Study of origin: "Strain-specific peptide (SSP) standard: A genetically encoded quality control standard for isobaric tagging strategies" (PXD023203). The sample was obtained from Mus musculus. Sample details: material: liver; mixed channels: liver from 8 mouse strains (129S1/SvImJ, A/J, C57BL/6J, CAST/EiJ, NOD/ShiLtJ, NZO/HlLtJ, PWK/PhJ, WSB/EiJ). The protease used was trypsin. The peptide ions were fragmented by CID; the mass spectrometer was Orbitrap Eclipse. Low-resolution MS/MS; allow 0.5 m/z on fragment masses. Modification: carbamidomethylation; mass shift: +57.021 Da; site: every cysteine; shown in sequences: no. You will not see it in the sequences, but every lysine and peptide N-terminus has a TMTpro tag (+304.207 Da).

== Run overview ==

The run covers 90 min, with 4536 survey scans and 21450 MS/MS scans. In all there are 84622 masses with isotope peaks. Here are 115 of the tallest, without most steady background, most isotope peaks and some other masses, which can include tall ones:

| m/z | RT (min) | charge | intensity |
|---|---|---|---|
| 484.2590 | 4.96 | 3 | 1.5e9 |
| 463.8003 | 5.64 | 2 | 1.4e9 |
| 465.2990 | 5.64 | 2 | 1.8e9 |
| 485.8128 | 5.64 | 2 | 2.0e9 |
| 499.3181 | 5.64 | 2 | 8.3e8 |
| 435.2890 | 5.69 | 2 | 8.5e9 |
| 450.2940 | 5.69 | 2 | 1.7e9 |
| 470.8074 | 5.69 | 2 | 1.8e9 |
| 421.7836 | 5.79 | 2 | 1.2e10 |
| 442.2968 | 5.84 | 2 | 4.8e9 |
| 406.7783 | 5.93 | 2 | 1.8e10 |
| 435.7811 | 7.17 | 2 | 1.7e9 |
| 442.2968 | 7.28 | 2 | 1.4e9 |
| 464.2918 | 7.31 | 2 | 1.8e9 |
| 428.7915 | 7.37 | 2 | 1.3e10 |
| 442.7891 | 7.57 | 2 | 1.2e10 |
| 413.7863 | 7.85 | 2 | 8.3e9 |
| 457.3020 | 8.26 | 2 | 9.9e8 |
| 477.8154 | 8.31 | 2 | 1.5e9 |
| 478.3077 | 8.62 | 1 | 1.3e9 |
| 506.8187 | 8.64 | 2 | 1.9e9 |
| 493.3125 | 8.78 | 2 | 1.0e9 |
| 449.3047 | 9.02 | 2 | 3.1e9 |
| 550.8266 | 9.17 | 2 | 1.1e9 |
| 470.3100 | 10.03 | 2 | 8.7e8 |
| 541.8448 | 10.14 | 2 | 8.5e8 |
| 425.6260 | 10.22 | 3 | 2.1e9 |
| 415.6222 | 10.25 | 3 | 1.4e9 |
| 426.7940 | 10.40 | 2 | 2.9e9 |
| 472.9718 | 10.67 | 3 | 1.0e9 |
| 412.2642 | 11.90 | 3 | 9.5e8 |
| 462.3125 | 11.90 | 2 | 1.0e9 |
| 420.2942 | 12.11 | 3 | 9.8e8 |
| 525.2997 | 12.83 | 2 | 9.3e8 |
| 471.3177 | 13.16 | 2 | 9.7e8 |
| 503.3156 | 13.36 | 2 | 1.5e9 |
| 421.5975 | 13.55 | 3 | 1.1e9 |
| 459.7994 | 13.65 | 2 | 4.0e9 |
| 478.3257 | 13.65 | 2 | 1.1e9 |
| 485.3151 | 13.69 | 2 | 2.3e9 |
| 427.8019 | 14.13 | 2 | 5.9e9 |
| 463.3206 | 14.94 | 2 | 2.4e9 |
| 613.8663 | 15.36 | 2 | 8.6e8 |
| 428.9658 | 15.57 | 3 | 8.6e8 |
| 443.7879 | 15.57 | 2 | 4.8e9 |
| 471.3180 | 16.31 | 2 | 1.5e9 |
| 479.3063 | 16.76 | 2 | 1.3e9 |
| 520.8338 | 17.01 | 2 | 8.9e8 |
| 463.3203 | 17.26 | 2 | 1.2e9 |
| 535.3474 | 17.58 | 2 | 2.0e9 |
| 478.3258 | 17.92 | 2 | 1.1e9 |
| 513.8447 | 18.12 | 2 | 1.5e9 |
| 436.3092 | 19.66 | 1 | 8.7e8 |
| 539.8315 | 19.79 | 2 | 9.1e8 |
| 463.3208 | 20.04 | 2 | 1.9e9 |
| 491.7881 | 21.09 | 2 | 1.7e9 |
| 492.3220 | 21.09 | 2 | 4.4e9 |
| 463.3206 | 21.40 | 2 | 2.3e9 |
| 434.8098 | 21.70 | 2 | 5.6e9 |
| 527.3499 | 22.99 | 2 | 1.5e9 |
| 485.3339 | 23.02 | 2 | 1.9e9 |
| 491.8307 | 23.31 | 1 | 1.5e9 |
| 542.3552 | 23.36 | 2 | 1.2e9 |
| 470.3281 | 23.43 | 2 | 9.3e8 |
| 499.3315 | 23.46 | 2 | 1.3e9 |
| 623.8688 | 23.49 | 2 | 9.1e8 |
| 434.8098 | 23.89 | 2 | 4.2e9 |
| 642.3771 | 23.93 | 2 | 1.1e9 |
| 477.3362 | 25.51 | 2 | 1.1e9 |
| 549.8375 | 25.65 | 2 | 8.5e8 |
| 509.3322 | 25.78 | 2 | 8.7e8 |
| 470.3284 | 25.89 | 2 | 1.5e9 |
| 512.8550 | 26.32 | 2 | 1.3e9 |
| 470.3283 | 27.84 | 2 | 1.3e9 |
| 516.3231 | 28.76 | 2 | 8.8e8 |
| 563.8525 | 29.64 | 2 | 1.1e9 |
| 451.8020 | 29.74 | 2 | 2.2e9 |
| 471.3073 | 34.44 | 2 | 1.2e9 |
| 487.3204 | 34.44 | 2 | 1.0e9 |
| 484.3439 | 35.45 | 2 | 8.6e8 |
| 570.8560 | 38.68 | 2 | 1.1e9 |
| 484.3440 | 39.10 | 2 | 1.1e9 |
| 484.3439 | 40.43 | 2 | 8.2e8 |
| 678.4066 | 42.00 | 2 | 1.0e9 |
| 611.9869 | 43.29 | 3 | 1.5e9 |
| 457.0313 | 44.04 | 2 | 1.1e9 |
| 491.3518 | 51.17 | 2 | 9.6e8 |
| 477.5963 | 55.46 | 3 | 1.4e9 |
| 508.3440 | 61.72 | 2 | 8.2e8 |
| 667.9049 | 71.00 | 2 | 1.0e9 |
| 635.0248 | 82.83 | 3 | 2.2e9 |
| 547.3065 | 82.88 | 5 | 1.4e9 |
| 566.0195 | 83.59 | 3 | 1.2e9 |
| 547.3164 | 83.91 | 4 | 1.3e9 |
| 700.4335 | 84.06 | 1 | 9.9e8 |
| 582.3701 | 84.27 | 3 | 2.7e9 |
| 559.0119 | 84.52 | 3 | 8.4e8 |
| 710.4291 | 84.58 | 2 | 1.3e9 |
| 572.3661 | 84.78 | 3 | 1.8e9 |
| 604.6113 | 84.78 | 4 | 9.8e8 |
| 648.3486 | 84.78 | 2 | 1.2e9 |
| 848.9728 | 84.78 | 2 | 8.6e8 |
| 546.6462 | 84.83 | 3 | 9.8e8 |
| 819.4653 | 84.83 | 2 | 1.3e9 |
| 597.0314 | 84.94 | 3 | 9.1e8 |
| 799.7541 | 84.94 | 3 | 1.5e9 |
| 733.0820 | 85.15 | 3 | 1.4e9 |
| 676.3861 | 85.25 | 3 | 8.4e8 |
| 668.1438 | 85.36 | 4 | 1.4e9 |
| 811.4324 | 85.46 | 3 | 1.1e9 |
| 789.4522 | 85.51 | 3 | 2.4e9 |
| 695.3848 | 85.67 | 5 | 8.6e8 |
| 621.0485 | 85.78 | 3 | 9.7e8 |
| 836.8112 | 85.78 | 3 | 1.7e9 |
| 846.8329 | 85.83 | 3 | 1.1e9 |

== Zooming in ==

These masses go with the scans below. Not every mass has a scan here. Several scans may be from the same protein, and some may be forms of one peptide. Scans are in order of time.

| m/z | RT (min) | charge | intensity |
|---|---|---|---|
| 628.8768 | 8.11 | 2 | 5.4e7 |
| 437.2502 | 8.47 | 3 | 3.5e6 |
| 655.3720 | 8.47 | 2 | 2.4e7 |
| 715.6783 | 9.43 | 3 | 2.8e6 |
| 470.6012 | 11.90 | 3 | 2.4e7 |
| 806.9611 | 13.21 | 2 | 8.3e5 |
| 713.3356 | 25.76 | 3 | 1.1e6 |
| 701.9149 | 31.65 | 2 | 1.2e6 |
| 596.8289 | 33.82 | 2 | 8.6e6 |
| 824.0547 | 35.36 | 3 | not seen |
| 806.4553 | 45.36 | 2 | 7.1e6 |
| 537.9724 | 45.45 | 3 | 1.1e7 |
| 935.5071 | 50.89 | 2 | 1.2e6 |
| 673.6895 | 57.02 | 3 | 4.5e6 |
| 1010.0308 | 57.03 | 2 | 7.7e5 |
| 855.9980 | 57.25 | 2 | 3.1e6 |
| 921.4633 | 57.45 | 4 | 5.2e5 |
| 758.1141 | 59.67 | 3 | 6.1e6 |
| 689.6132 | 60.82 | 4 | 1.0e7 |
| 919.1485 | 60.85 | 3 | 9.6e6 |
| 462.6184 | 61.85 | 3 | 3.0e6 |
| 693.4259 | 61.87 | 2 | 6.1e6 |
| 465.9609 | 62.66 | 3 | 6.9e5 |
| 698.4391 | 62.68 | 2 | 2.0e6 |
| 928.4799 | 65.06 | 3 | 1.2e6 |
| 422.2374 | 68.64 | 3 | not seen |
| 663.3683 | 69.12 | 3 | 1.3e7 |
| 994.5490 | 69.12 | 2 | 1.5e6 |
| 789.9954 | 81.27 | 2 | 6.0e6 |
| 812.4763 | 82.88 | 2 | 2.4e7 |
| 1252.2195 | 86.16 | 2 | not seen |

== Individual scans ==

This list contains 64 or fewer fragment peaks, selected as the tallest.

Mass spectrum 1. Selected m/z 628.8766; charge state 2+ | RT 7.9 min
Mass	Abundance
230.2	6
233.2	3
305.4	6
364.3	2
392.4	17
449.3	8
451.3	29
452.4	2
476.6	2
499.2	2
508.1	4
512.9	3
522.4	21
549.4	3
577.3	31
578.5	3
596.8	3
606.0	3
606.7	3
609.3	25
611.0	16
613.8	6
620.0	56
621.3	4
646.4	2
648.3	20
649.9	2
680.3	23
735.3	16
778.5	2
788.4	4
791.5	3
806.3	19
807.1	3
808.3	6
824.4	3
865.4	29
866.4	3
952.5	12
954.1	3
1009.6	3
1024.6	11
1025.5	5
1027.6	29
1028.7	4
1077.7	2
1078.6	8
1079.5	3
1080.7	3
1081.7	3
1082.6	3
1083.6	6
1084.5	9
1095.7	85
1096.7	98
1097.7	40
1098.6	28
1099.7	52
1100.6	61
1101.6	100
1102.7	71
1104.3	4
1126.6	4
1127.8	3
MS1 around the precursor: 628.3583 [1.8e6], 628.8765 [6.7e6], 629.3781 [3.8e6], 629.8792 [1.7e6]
Interpreted peaks: 364.3 [a1] | 392.4 [b1] | 449.3 [b2] | 451.3 [y1] | 452.4 [y1 iso1] | 522.4 [y2] | 549.4 [a3] | 577.3 [b3] | 609.3 [y3] | 620.0 [precursor-H2O^2+] | 648.3 [b4] | 680.3 [y4] | 735.3 [b5] | 788.4 [b6-H2O] | 806.3 [b6] | 808.3 [y5] | 865.4 [y6] | 866.4 [y6 iso1]
Top candidate: SGQASAK
Estimated confidence: 99%
Could also be: n/a

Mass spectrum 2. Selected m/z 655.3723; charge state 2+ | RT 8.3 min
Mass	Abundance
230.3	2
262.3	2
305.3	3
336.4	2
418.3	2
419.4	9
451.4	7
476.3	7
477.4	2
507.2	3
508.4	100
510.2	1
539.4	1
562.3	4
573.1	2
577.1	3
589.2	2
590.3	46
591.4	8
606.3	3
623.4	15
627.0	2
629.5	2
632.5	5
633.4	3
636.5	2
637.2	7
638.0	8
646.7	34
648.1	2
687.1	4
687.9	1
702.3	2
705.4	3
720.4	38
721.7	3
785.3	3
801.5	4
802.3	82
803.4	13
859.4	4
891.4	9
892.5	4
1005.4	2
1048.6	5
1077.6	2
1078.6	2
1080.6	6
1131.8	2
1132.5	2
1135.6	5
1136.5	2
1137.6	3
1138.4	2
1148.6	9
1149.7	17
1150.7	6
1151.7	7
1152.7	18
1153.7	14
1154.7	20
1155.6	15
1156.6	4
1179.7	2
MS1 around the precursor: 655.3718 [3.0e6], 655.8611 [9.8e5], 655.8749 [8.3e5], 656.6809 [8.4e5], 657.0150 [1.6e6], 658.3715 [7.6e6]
Interpreted peaks: 419.4 [b1] | 451.4 [y1] | 476.3 [b2] | 477.4 [b2 iso1] | 508.4 [y2] | 562.3 [a3] | 590.3 [b3] | 591.4 [b3 iso1] | 606.3 [y3-NH3] | 623.4 [y3] | 646.7 [precursor-H2O^2+] | 720.4 [y4] | 785.3 [b5-NH3] | 802.3 [b5] | 803.4 [b5 iso1] | 859.4 [b6] | 891.4 [y6] | 892.5 [y6 iso1]
Top candidate: NGNPN[Deamidated]GK
Estimated confidence: 99%
Could also be: n/a

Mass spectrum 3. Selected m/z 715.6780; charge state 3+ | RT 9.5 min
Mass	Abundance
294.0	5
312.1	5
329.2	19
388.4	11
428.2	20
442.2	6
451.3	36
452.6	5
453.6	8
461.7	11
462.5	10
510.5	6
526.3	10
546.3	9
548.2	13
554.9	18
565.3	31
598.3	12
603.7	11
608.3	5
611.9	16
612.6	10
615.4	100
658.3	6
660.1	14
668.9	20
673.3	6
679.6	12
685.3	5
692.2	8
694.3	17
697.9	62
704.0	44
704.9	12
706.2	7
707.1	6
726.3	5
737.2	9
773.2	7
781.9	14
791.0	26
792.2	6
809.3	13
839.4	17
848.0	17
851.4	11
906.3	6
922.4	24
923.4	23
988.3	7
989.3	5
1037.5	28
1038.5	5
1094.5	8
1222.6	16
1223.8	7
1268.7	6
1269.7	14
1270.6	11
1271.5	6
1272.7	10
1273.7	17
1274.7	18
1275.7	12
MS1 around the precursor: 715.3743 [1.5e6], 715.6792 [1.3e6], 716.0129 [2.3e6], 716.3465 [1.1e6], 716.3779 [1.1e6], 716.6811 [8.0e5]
Interpreted peaks: 451.3 [y1] | 526.3 [y6^2+] | 548.2 [y2-NH3 or b8^2+] | 554.9 [y7^2+] | 565.3 [y2] | 608.3 [b3] | 611.9 [b9^2+] | 612.6 [y8^2+] | 668.9 [b10^2+] | 694.3 [y3] | 726.3 [b11^2+] | 737.2 [b4] | 781.9 [b12-H2O^2+] | 791.0 [b12^2+] | 809.3 [y4] | 848.0 [b13^2+] | 851.4 [b5] | 906.3 [y5-NH3] | 922.4 [b6] | 923.4 [y5] | 1037.5 [b7] | 1038.5 [b7 iso1] | 1094.5 [b8] | 1222.6 [b9]
Top candidate: DTSENADGQNDENK
Estimated confidence: 99%
Could also be: n/a

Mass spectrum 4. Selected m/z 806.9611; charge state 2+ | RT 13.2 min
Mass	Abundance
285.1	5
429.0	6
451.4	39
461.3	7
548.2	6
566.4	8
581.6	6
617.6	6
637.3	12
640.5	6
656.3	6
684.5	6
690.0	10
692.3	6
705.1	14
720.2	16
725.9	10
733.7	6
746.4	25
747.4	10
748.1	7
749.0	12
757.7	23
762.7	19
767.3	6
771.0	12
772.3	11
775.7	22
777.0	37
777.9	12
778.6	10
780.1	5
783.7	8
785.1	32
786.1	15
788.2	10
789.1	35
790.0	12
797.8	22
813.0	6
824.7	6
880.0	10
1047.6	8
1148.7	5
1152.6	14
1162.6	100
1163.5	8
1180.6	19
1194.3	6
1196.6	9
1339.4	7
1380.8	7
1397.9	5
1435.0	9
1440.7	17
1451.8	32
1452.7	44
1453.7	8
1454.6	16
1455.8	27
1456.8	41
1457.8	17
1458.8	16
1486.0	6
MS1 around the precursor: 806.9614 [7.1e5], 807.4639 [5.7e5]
Interpreted peaks: 451.4 [y1] | 461.3 [b1] | 566.4 [y2] | 637.3 [y3] | 746.4 [b4] | 747.4 [b4 iso1] | 797.8 [precursor-H2O^2+] | 1047.6 [b7] | 1152.6 [y8] | 1162.6 [b8] | 1163.5 [b8 iso1]
Top candidate: RGVEETADK
Estimated confidence: 99%
Could also be: n/a

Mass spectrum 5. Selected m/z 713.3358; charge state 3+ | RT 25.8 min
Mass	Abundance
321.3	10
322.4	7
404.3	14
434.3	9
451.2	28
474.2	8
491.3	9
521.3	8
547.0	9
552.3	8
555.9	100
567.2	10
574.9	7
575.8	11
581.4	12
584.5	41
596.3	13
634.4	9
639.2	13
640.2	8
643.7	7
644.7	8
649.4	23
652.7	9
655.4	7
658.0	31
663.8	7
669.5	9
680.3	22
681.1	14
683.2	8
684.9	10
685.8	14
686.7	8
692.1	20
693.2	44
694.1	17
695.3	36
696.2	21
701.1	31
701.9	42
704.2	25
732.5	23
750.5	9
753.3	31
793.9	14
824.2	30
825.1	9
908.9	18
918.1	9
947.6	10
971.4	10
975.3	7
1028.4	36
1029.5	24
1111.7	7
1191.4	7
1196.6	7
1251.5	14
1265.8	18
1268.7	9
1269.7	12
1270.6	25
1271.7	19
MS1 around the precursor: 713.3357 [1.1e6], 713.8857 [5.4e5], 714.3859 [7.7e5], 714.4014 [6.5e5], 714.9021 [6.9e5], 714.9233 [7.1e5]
Interpreted peaks: 451.2 [y3] | 552.3 [y4] | 555.9 [b8^2+] | 584.5 [b9^2+] | 596.3 [y10^2+] | 639.2 [y5] | 658.0 [b10^2+] | 693.2 [b11^2+] | 704.2 [y12^2+ or a5] | 732.5 [b5] | 750.5 [b12^2+] | 753.3 [y6] | 793.9 [b13^2+] | 824.2 [y7] | 825.1 [y7 iso1] | 908.9 [b15-H2O^2+] | 918.1 [b15^2+] | 947.6 [b7] | 971.4 [y8] | 1028.4 [y9] | 1029.5 [y9 iso1] | 1191.4 [y10]
Top candidate: GNAGQTNYGFANSTM[Oxidation]ER
Estimated confidence: 99%
Could also be: n/a

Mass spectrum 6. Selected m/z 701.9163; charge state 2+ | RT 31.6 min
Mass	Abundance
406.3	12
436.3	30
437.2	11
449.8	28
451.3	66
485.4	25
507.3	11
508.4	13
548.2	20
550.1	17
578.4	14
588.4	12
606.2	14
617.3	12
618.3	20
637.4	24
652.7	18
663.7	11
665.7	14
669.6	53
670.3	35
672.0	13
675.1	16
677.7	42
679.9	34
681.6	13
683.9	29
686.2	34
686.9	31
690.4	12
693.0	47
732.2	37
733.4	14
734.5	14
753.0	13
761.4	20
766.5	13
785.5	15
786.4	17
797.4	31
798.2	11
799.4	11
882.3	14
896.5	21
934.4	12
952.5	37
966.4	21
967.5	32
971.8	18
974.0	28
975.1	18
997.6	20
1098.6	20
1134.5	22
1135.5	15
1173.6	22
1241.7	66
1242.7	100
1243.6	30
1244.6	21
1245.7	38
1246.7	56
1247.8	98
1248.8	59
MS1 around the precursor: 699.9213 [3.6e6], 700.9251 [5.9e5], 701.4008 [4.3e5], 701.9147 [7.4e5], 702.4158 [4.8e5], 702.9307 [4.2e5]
Interpreted peaks: 406.3 [b1] | 451.3 [y1] | 507.3 [b2] | 550.1 [y2] | 578.4 [a3] | 588.4 [b3-H2O] | 606.2 [b3] | 637.4 [y3] | 693.0 [precursor-H2O^2+] | 766.5 [b4] | 797.4 [y4] | 798.2 [y4 iso1] | 896.5 [y5] | 934.4 [b6-H2O] | 952.5 [b6] | 997.6 [y6]
Top candidate: TTVCSVK
Estimated confidence: 99%
Could also be: n/a

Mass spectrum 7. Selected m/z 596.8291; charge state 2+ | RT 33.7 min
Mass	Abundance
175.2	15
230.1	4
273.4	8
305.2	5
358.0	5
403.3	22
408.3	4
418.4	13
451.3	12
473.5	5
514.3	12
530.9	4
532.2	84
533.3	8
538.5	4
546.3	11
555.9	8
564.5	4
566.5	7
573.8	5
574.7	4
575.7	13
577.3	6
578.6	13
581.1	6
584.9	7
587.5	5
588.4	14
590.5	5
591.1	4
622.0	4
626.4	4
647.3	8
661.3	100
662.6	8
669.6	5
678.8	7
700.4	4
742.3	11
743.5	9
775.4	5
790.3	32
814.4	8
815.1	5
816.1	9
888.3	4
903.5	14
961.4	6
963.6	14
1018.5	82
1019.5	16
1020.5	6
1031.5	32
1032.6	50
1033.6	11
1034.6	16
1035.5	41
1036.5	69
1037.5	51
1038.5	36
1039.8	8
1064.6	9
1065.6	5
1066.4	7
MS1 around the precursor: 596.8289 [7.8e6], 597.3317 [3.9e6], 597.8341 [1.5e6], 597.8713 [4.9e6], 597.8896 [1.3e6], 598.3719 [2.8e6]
Interpreted peaks: 175.2 [y1] | 403.3 [y3] | 418.4 [b1] | 514.3 [y4-H2O] | 532.2 [y4] | 533.3 [y4 iso1] | 546.3 [b2] | 647.3 [y5] | 661.3 [b3] | 775.4 [y6] | 790.3 [b4] | 903.5 [b5] | 1018.5 [b6] | 1019.5 [b6 iso1]
Top candidate: LQDEIDR
Estimated confidence: 98%
Could also be: n/a

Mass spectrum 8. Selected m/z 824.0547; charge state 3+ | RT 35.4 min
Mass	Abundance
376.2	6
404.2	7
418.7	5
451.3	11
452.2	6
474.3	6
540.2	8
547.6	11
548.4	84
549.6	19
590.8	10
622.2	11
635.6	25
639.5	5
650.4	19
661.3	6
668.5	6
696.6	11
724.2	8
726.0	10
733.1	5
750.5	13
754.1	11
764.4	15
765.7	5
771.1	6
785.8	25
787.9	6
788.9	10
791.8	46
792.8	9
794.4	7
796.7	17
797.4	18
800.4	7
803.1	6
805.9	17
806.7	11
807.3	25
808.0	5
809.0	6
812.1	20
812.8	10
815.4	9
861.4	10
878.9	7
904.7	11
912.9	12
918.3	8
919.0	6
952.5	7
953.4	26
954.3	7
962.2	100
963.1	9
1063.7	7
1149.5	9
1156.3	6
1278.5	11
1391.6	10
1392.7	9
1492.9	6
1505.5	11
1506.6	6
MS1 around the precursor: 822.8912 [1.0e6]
Interpreted peaks: 451.3 [y1] | 540.2 [y7^2+] | 548.4 [y2] | 549.6 [y2 iso1] | 590.8 [b9-H3PO4^2+] | 635.6 [y3] | 661.3 [y9^2+] | 696.6 [b10^2+] | 726.0 [y10^2+] | 750.5 [y4] | 787.9 [b12-H2O^2+] | 791.8 [precursor-H3PO4^3+] | 796.7 [b12^2+] | 812.1 [b13-H3PO4^2+] | 912.9 [b15-H3PO4^2+] | 918.3 [b14^2+] | 962.2 [b15^2+] | 1149.5 [b8] | 1278.5 [b9] | 1391.6 [b10] | 1392.7 [b10 iso1] | 1505.5 [b11] | 1506.6 [b11 iso1]
Top candidate: SASS[Phospho]DTSEELNSQDSPK
Estimated confidence: 35%
Could also be: SAS[Phospho]SDTSEELNSQDSPK (confidence 30%); SASSDTS[Phospho]EELNSQDSPK (confidence 15%); SASSDT[Phospho]SEELNSQDSPK (confidence 15%)
These differ only in where the modification sits.

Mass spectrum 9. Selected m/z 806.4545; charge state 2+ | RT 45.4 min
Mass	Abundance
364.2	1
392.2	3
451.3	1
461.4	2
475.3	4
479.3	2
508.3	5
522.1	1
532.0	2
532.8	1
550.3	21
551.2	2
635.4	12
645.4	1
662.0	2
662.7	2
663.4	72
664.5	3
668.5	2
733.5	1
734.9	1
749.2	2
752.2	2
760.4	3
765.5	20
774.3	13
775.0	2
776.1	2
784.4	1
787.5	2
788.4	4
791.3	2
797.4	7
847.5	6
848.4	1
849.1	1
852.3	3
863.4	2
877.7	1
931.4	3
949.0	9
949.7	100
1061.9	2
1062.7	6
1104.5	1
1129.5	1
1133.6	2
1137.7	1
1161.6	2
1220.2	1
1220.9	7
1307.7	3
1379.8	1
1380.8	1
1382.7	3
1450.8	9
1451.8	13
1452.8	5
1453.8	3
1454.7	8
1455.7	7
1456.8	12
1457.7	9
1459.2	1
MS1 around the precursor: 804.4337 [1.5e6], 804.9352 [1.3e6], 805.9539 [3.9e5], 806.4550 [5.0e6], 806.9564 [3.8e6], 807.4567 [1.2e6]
Interpreted peaks: 392.2 [b1] | 475.3 [y6^2+] | 508.3 [y2] | 532.0 [y7^2+] | 550.3 [b3] | 551.2 [b3 iso1] | 635.4 [a4] | 663.4 [b4] | 664.5 [b4 iso1] | 760.4 [b5] | 765.5 [y4] | 797.4 [precursor-H2O^2+] | 847.5 [b6] | 848.4 [b6 iso1] | 852.3 [y5] | 931.4 [y6-H2O] | 949.7 [y6] | 1062.7 [y7] | 1161.6 [b9]
Top candidate: SSAIPSPCGK
Estimated confidence: 99%
Could also be: n/a

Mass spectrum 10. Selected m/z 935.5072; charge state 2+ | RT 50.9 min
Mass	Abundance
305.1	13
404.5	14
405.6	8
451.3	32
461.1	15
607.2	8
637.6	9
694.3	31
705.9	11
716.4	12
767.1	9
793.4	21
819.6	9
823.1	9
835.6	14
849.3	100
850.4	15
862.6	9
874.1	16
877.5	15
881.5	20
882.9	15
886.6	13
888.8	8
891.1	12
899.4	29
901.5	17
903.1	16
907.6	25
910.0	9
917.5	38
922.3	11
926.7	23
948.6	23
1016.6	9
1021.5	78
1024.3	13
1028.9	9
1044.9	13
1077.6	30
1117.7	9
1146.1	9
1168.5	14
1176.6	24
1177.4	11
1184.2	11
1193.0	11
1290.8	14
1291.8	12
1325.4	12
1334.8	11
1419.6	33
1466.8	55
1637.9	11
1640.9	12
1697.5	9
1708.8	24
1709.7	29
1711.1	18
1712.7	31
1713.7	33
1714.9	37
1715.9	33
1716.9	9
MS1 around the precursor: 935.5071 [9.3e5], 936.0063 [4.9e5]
Interpreted peaks: 404.5 [b1] | 451.3 [y1] | 461.1 [b2] | 694.3 [y3] | 716.4 [b5-H2O] | 793.4 [y4] | 849.3 [b6] | 850.4 [b6 iso1] | 922.3 [y5] | 926.7 [precursor-H2O^2+] | 948.6 [b7] | 1021.5 [y6] | 1077.6 [b8] | 1176.6 [b9] | 1290.8 [b10] | 1291.8 [b10 iso1] | 1419.6 [b11] | 1466.8 [y11]
Top candidate: VGGTS[Formyl]DVEVNEK
Estimated confidence: 50%
Could also be: VGGT[Formyl]SDVEVNEK (confidence 40%)
These differ only in where the modification sits.

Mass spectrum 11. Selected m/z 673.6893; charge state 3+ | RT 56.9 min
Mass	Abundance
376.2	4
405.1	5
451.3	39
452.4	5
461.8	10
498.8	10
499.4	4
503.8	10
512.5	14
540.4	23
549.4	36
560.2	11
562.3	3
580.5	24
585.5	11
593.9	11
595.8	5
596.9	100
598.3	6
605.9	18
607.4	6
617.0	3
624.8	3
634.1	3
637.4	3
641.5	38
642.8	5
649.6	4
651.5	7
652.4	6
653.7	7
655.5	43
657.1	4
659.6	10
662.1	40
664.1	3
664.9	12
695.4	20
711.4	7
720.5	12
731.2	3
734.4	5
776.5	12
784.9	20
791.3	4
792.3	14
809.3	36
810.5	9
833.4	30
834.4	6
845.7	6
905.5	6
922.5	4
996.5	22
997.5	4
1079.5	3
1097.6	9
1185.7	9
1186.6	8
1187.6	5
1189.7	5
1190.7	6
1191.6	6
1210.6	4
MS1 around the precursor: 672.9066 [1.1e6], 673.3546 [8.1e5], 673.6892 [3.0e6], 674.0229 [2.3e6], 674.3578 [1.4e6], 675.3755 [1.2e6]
Interpreted peaks: 376.2 [b1] | 451.3 [y1] | 452.4 [y1 iso1] | 461.8 [y5^2+] | 498.8 [b7^2+] | 512.5 [y6^2+] | 540.4 [b8-H2O^2+] | 549.4 [b8^2+] | 580.5 [y2] | 593.9 [y7^2+] | 596.9 [b9-H2O^2+] | 605.9 [b9^2+] | 695.4 [y3] | 711.4 [b11-H2O^2+] | 720.5 [b11^2+ or y10-H2O^2+] | 734.4 [b5] | 784.9 [b12^2+] | 792.3 [y4-NH3] | 809.3 [y4] | 810.5 [y4 iso1] | 833.4 [b6] | 834.4 [b6 iso1] | 905.5 [y5-NH3] | 922.5 [y5] | 996.5 [b7] | 997.5 [b7 iso1] | 1079.5 [b8-H2O] | 1097.6 [b8] | 1210.6 [b9]
Top candidate: AEGDGVYTLNDEK
Estimated confidence: 99%
Could also be: n/a

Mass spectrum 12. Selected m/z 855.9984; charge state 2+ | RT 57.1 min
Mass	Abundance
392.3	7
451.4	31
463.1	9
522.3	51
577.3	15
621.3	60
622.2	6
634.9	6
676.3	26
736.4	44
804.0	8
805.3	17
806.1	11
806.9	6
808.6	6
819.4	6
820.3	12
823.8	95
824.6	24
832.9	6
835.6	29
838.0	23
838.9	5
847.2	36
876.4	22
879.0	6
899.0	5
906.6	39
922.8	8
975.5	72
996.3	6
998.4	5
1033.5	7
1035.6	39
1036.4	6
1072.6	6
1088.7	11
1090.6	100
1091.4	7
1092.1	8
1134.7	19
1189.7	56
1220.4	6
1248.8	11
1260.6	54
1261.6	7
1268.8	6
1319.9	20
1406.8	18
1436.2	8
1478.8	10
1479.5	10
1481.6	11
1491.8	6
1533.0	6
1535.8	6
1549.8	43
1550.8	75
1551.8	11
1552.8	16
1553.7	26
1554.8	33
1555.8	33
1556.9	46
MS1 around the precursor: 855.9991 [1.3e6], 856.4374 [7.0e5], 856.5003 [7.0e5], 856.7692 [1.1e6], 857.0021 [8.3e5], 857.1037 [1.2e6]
Interpreted peaks: 392.3 [b1] | 451.4 [y1] | 463.1 [b2] | 522.3 [y2] | 577.3 [b3] | 621.3 [y3] | 622.2 [y3 iso1] | 676.3 [b4] | 736.4 [y4] | 805.3 [b5] | 835.6 [y5] | 847.2 [precursor-H2O^2+] | 876.4 [b6] | 906.6 [y6] | 975.5 [b7] | 1035.6 [y7] | 1036.4 [y7 iso1] | 1072.6 [b8-H2O] | 1090.6 [b8] | 1134.7 [y8] | 1189.7 [b9] | 1248.8 [y9] | 1260.6 [b10] | 1261.6 [b10 iso1] | 1319.9 [y10]
Top candidate: SANVEAVDVAK
Estimated confidence: 99%
Could also be: n/a

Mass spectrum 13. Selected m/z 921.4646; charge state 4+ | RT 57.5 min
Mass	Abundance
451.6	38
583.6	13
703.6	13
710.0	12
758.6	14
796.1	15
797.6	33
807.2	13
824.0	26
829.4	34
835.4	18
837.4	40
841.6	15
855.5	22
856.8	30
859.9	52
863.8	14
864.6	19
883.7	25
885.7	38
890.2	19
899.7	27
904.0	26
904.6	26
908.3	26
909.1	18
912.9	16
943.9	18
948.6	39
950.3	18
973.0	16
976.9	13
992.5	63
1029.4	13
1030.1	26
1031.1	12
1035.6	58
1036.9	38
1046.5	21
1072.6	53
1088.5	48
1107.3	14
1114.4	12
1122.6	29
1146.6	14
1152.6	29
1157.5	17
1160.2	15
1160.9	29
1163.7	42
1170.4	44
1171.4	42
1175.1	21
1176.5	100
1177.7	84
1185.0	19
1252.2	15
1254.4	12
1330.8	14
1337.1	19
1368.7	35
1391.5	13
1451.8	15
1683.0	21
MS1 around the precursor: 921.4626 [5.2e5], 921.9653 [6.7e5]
Interpreted peaks: none made
Top candidate: unidentified

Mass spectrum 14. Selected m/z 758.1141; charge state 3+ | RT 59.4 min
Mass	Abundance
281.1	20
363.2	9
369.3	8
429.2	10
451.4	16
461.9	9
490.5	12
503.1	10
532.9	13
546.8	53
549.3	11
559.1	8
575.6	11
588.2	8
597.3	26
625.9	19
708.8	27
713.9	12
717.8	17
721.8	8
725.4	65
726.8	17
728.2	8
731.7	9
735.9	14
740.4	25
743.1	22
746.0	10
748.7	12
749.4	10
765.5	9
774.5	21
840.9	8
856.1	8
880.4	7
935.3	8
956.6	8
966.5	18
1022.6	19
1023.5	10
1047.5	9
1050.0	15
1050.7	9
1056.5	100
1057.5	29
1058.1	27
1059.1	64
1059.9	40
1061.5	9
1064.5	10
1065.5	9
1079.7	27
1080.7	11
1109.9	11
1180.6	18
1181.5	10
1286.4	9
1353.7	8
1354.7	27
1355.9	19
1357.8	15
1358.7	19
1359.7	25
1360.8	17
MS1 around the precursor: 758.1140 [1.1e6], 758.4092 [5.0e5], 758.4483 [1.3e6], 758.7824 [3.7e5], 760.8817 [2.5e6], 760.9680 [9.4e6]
Interpreted peaks: 363.2 [y7^2+] | 369.3 [b1^2+] | 461.9 [b3^2+] | 490.5 [b4^2+] | 546.8 [b5^2+] | 597.3 [b6^2+] | 625.9 [b7^2+] | 725.4 [y7] | 740.4 [y15^2+] | 765.5 [b10-H2O^2+] | 774.5 [b10^2+] | 1022.6 [y10] | 1023.5 [y10 iso1] | 1050.0 [b16^2+] | 1079.7 [y11] | 1080.7 [y11 iso1] | 1180.6 [y12] | 1181.5 [y12 iso1]
Top candidate: KGQGLTGPSLPPGTPTR
Estimated confidence: 99%
Could also be: n/a

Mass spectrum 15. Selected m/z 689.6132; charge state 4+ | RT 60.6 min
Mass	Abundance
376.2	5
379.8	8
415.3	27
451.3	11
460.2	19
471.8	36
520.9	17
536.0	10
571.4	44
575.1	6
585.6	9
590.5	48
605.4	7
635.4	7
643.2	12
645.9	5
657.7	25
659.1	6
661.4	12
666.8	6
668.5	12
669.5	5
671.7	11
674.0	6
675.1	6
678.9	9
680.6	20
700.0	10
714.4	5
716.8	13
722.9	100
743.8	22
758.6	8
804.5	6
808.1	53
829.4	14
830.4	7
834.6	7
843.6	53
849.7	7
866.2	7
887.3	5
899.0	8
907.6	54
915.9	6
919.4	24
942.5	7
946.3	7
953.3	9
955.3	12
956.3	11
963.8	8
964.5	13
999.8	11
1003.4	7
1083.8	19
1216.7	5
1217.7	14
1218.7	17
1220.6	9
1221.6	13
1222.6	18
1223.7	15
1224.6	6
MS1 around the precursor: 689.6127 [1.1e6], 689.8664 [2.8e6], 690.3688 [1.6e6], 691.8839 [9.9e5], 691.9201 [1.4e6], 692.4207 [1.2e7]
Interpreted peaks: 376.2 [b1] | 415.3 [y7^2+ or b6^2+] | 471.8 [b7^2+] | 520.9 [y10^2+] | 571.4 [b9^2+] | 585.6 [y11^2+] | 590.5 [b3] | 605.4 [y17^3+] | 643.2 [y18^3+] | 666.8 [y19^3+] | 722.9 [y21^3+] | 743.8 [y14^2+ or b12^2+] | 758.6 [b5] | 808.1 [y15^2+] | 829.4 [y7 or b6] | 843.6 [y16^2+] | 907.6 [y17^2+] | 942.5 [b7] | 964.5 [y18^2+ or b17^2+] | 999.8 [y19^2+] | 1083.8 [y21^2+]
Top candidate: ATIPAALQAQESTEGPGTGQDRPR
Estimated confidence: 99%
Could also be: n/a

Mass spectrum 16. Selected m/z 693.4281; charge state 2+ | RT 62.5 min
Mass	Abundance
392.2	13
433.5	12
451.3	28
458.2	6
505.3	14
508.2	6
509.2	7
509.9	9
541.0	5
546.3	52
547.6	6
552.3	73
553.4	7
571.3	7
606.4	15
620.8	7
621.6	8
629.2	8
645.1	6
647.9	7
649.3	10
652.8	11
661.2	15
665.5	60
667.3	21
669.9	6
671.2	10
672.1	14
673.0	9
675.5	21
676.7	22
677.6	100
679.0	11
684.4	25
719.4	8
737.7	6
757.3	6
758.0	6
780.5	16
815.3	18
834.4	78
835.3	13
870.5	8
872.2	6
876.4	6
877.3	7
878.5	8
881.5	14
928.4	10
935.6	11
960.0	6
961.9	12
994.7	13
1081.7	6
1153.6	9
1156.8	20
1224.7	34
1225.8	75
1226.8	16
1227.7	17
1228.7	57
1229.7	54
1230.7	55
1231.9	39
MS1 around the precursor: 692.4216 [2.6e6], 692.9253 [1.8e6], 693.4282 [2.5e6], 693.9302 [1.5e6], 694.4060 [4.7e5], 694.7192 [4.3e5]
Interpreted peaks: 392.2 [b1] | 451.3 [y1] | 505.3 [b2] | 552.3 [y2] | 553.4 [y2 iso1] | 606.4 [b3] | 667.3 [y3] | 684.4 [precursor-H2O^2+] | 719.4 [b4] | 780.5 [y4] | 834.4 [b5] | 835.3 [b5 iso1] | 881.5 [y5] | 935.6 [b6] | 994.7 [y6]
Top candidate: SLTLDTK
Estimated confidence: 90%
Could also be: n/a

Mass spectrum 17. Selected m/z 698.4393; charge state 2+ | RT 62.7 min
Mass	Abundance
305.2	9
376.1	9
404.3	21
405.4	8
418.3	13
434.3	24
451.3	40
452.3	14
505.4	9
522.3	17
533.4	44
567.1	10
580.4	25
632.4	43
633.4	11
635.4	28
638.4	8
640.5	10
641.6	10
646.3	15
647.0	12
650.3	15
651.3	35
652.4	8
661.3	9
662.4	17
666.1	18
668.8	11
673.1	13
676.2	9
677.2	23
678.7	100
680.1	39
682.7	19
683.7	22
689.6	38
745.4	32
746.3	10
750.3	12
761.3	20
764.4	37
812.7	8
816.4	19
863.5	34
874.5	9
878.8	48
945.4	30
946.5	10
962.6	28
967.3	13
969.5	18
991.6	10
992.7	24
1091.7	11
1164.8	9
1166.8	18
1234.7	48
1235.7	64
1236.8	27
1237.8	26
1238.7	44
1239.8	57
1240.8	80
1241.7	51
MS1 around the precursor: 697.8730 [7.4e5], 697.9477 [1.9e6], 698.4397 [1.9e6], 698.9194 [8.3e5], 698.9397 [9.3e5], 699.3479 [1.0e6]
Interpreted peaks: 434.3 [b1] | 451.3 [y1] | 452.3 [y1 iso1] | 533.4 [b2] | 580.4 [y2] | 632.4 [b3] | 651.3 [y3] | 652.4 [y3 iso1] | 689.6 [precursor-H2O^2+] | 745.4 [b4] | 746.3 [b4 iso1] | 764.4 [y4] | 816.4 [b5] | 863.5 [y5] | 945.4 [b6] | 946.5 [b6 iso1] | 962.6 [y6]
Top candidate: EVVLAEK
Estimated confidence: 85%
Could also be: something else (confidence 15%)

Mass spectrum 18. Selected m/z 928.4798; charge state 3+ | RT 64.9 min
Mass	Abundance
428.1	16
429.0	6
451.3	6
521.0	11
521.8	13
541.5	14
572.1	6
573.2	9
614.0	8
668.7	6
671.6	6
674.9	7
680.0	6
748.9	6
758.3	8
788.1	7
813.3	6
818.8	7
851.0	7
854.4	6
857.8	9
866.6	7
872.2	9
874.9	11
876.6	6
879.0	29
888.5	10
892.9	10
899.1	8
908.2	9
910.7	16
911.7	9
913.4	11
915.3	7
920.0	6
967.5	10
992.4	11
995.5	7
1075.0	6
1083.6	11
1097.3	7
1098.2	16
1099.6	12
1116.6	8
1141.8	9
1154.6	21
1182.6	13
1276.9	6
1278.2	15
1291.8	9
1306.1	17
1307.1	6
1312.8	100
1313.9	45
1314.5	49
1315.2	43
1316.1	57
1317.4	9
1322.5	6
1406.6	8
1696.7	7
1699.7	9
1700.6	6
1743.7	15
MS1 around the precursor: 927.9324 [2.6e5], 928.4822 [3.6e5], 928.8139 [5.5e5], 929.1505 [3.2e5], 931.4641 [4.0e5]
Interpreted peaks: 428.1 [y3] | 429.0 [y3 iso1] | 521.0 [y10^2+] | 671.6 [y5] | 758.3 [b5 or y14^2+] | 857.8 [y16^2+] | 1141.8 [b9] | 1154.6 [y22^2+] | 1696.7 [y16-NH3] | 1743.7 [b14]
Top candidate: ATIPAALQAQES[Formyl]TEGPGTGQDRPR
Estimated confidence: 15%
Could also be: ATIPAALQAQEST[Formyl]EGPGTGQDRPR (confidence 15%); AT[Formyl]IPAALQAQESTEGPGTGQDRPR (confidence 5%); something else (confidence 65%)
These differ only in where the modification sits.

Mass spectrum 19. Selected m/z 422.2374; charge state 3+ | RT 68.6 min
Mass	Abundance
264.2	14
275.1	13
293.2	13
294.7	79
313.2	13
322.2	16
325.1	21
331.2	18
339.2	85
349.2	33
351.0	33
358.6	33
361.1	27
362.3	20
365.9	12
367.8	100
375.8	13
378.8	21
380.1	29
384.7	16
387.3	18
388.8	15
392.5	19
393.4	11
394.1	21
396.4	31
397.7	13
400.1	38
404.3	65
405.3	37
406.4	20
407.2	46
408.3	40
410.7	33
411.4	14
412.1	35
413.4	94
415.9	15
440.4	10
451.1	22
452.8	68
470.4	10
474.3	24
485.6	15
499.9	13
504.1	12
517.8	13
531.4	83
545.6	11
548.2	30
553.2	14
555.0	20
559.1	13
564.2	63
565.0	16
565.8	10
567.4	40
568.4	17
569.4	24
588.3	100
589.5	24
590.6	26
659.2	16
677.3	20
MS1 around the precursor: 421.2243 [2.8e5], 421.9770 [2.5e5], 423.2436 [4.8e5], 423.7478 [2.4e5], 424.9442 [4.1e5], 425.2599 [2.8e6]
Interpreted peaks: 294.7 [y5^2+] | 339.2 [b4^2+] | 351.0 [y6^2+] | 361.1 [y2] | 367.8 [b5^2+] | 396.4 [b6^2+] | 452.8 [b7^2+] | 474.3 [y3] | 531.4 [y4] | 564.2 [b3] | 588.3 [y5] | 677.3 [b4]
Top candidate: SGDIGGLWR
Estimated confidence: 99%
Could also be: n/a

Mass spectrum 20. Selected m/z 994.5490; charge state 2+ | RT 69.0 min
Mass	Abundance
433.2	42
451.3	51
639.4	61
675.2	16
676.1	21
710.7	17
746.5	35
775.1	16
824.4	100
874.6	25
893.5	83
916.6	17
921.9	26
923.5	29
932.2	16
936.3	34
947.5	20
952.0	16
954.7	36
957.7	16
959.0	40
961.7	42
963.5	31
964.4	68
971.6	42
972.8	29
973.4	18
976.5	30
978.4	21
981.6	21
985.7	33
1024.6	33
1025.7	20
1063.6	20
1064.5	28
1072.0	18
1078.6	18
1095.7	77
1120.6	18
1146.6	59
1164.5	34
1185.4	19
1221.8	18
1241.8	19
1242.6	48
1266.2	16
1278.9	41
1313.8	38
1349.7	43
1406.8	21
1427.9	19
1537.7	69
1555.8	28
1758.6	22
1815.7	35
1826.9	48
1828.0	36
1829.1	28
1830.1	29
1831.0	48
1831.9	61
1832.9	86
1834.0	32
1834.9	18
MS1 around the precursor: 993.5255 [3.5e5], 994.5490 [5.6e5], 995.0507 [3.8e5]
Interpreted peaks: 433.2 [b1] | 451.3 [y1] | 639.4 [y3] | 675.2 [b3] | 710.7 [y4] | 746.5 [b4] | 824.4 [y5] | 893.5 [b5] | 923.5 [y6] | 947.5 [b6-NH3] | 964.4 [b6] | 985.7 [precursor-H2O^2+] | 1024.6 [y7] | 1025.7 [y7 iso1] | 1078.6 [y8-NH3] | 1095.7 [y8] | 1146.6 [b8-H2O] | 1164.5 [b8] | 1242.6 [y9] | 1313.8 [y10] | 1349.7 [b10] | 1406.8 [b11] | 1427.9 [y11] | 1537.7 [b12] | 1555.8 [y12]
Top candidate: QQNAFATVNAGMK
Estimated confidence: 99%
Could also be: n/a

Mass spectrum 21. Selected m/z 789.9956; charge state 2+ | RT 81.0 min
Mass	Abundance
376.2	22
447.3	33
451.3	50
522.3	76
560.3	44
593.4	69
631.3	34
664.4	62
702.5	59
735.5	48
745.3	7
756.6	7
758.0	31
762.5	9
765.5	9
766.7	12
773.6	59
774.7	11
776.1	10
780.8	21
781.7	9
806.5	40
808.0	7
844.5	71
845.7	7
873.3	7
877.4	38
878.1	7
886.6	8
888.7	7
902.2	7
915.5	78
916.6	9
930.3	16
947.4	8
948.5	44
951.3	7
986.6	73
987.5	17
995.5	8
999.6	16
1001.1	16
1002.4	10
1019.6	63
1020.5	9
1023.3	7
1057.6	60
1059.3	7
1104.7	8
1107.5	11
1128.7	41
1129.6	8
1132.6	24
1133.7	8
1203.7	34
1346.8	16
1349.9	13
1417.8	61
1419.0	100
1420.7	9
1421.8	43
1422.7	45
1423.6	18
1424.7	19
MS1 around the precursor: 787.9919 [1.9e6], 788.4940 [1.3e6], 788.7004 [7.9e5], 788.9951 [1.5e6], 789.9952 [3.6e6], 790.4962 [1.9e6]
Interpreted peaks: 376.2 [b1] | 447.3 [b2] | 451.3 [y1] | 522.3 [y2] | 560.3 [b3] | 593.4 [y3] | 631.3 [b4] | 664.4 [y4] | 702.5 [b5] | 735.5 [y5] | 773.6 [b6] | 774.7 [b6 iso1] | 780.8 [precursor-H2O^2+] | 806.5 [y6] | 844.5 [b7] | 877.4 [y7] | 915.5 [b8] | 916.6 [b8 iso1] | 948.5 [y8] | 986.6 [b9] | 987.5 [b9 iso1] | 1019.6 [y9] | 1020.5 [y9 iso1] | 1057.6 [b10] | 1128.7 [b11] | 1129.6 [b11 iso1] | 1132.6 [y10] | 1133.7 [y10 iso1] | 1203.7 [y11]
Top candidate: AAIAAAAAAAAK
Estimated confidence: 99%
Could also be: n/a

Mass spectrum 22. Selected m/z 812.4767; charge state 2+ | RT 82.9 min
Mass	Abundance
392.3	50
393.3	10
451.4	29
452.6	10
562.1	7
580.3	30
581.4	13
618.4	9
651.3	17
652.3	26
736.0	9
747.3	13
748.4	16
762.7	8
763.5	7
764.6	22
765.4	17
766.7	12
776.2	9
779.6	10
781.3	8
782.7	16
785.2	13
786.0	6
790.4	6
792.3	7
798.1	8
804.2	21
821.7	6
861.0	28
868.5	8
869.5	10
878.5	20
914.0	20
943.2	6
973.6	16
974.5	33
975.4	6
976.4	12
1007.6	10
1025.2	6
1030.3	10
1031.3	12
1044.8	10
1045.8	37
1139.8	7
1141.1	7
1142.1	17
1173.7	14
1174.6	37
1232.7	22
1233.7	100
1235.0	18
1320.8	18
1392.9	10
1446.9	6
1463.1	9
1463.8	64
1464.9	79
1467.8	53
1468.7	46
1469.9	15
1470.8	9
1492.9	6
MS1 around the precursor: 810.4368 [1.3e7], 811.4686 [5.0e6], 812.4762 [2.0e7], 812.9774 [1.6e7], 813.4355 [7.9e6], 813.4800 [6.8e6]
Interpreted peaks: none made
Top candidate: no peptide assigned

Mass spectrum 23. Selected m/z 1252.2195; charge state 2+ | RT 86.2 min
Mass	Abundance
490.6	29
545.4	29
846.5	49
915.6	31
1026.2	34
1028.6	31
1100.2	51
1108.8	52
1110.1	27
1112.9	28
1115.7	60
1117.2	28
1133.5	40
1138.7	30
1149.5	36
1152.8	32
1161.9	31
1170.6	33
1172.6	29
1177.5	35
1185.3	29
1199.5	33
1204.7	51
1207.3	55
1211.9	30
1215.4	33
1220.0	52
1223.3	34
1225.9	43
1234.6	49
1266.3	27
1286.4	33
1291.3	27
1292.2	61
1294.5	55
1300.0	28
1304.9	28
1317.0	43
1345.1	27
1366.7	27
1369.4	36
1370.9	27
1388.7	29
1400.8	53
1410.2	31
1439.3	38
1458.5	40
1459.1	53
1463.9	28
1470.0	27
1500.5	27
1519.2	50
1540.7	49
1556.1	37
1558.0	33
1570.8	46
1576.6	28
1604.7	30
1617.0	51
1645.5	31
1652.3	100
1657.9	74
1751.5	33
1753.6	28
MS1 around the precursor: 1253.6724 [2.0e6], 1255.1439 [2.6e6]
Interpreted peaks: 545.4 [y5] | 846.5 [b5] | 915.6 [y9] | 1028.6 [y10] | 1115.7 [y11] | 1204.7 [b9] | 1370.9 [y14 or b11-H2O] | 1388.7 [b11] | 1657.9 [y17]
Top candidate: IISLDASEALASLGVVDVVTAR
Estimated confidence: 90%
Could also be: n/a

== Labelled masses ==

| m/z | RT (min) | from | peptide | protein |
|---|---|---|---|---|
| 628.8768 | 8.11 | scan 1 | SGQASAK | Ehhadh |
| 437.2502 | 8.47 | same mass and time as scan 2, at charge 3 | NGNPN[Deamidated]GK | Ces1f |
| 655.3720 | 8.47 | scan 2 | NGNPN[Deamidated]GK | Ces1f |
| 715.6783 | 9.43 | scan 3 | DTSENADGQNDENK | Matr3 |
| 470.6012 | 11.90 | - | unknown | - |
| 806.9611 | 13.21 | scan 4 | RGVEETADK | Hsd17b13 |
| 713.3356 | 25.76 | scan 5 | GNAGQTNYGFANSTM[Oxidation]ER | Fasn |
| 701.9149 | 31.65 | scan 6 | TTVCSVK | Fmo5 |
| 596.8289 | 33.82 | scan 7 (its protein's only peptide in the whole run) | LQDEIDR | Cyp3a25 (rests on one peptide) |
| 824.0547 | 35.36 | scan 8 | SASS[Phospho]DTSEELNSQDSPK (site uncertain) | Nherf1 |
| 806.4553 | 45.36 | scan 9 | SSAIPSPCGK | Acadvl |
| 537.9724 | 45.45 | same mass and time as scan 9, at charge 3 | SSAIPSPCGK | Acadvl |
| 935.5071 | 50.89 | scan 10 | VGGTS[Formyl]DVEVNEK (site uncertain) | Hspd1 |
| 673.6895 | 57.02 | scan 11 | AEGDGVYTLNDEK | Hp |
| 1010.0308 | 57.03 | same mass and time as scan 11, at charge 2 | AEGDGVYTLNDEK | Hp |
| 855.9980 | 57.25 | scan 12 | SANVEAVDVAK | Gldc |
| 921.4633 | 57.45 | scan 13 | unknown | - |
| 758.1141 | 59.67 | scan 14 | KGQGLTGPSLPPGTPTR | Ehhadh |
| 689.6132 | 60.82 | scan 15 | ATIPAALQAQESTEGPGTGQDRPR | Cyp27a1 |
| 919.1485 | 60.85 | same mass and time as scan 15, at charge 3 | ATIPAALQAQESTEGPGTGQDRPR | Cyp27a1 |
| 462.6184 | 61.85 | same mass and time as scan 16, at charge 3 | SLTLDTK | Lta4h |
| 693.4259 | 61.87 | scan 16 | SLTLDTK | Lta4h |
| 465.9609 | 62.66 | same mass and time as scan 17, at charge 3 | EVVLAEK | - |
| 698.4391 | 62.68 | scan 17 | EVVLAEK | - |
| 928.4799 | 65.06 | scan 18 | ATIPAALQAQES[Formyl]TEGPGTGQDRPR (only a guess) | Cyp27a1, if the peptide is right |
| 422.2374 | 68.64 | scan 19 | SGDIGGLWR | Fmo5 |
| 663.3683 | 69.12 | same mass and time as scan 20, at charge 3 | QQNAFATVNAGMK | Aox3 |
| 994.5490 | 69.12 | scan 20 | QQNAFATVNAGMK | Aox3 |
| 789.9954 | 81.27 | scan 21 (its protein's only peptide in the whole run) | AAIAAAAAAAAK | Rpl14-ps1 (rests on one peptide) |
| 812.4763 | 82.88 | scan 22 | unknown | - |
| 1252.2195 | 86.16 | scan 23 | IISLDASEALASLGVVDVVTAR | Aox3 |

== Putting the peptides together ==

- Scans 1 and 14: 2 peptides of Peroxisomal bifunctional enzyme (Ehhadh, Q9DBM2). These scans cover residues 349-355 and 530-546 of its 718 residues.
- Scans 6 and 19: 2 peptides of Flavin-containing monooxygenase 5 (Fmo5, P97872). These scans cover residues 35-43 and 109-115 of its 533 residues.
- Scans 20 and 23: 2 peptides of Aldehyde oxidase 3 (Aox3, G3X982). These scans cover residues 434-446 and 624-645 of its 1335 residues.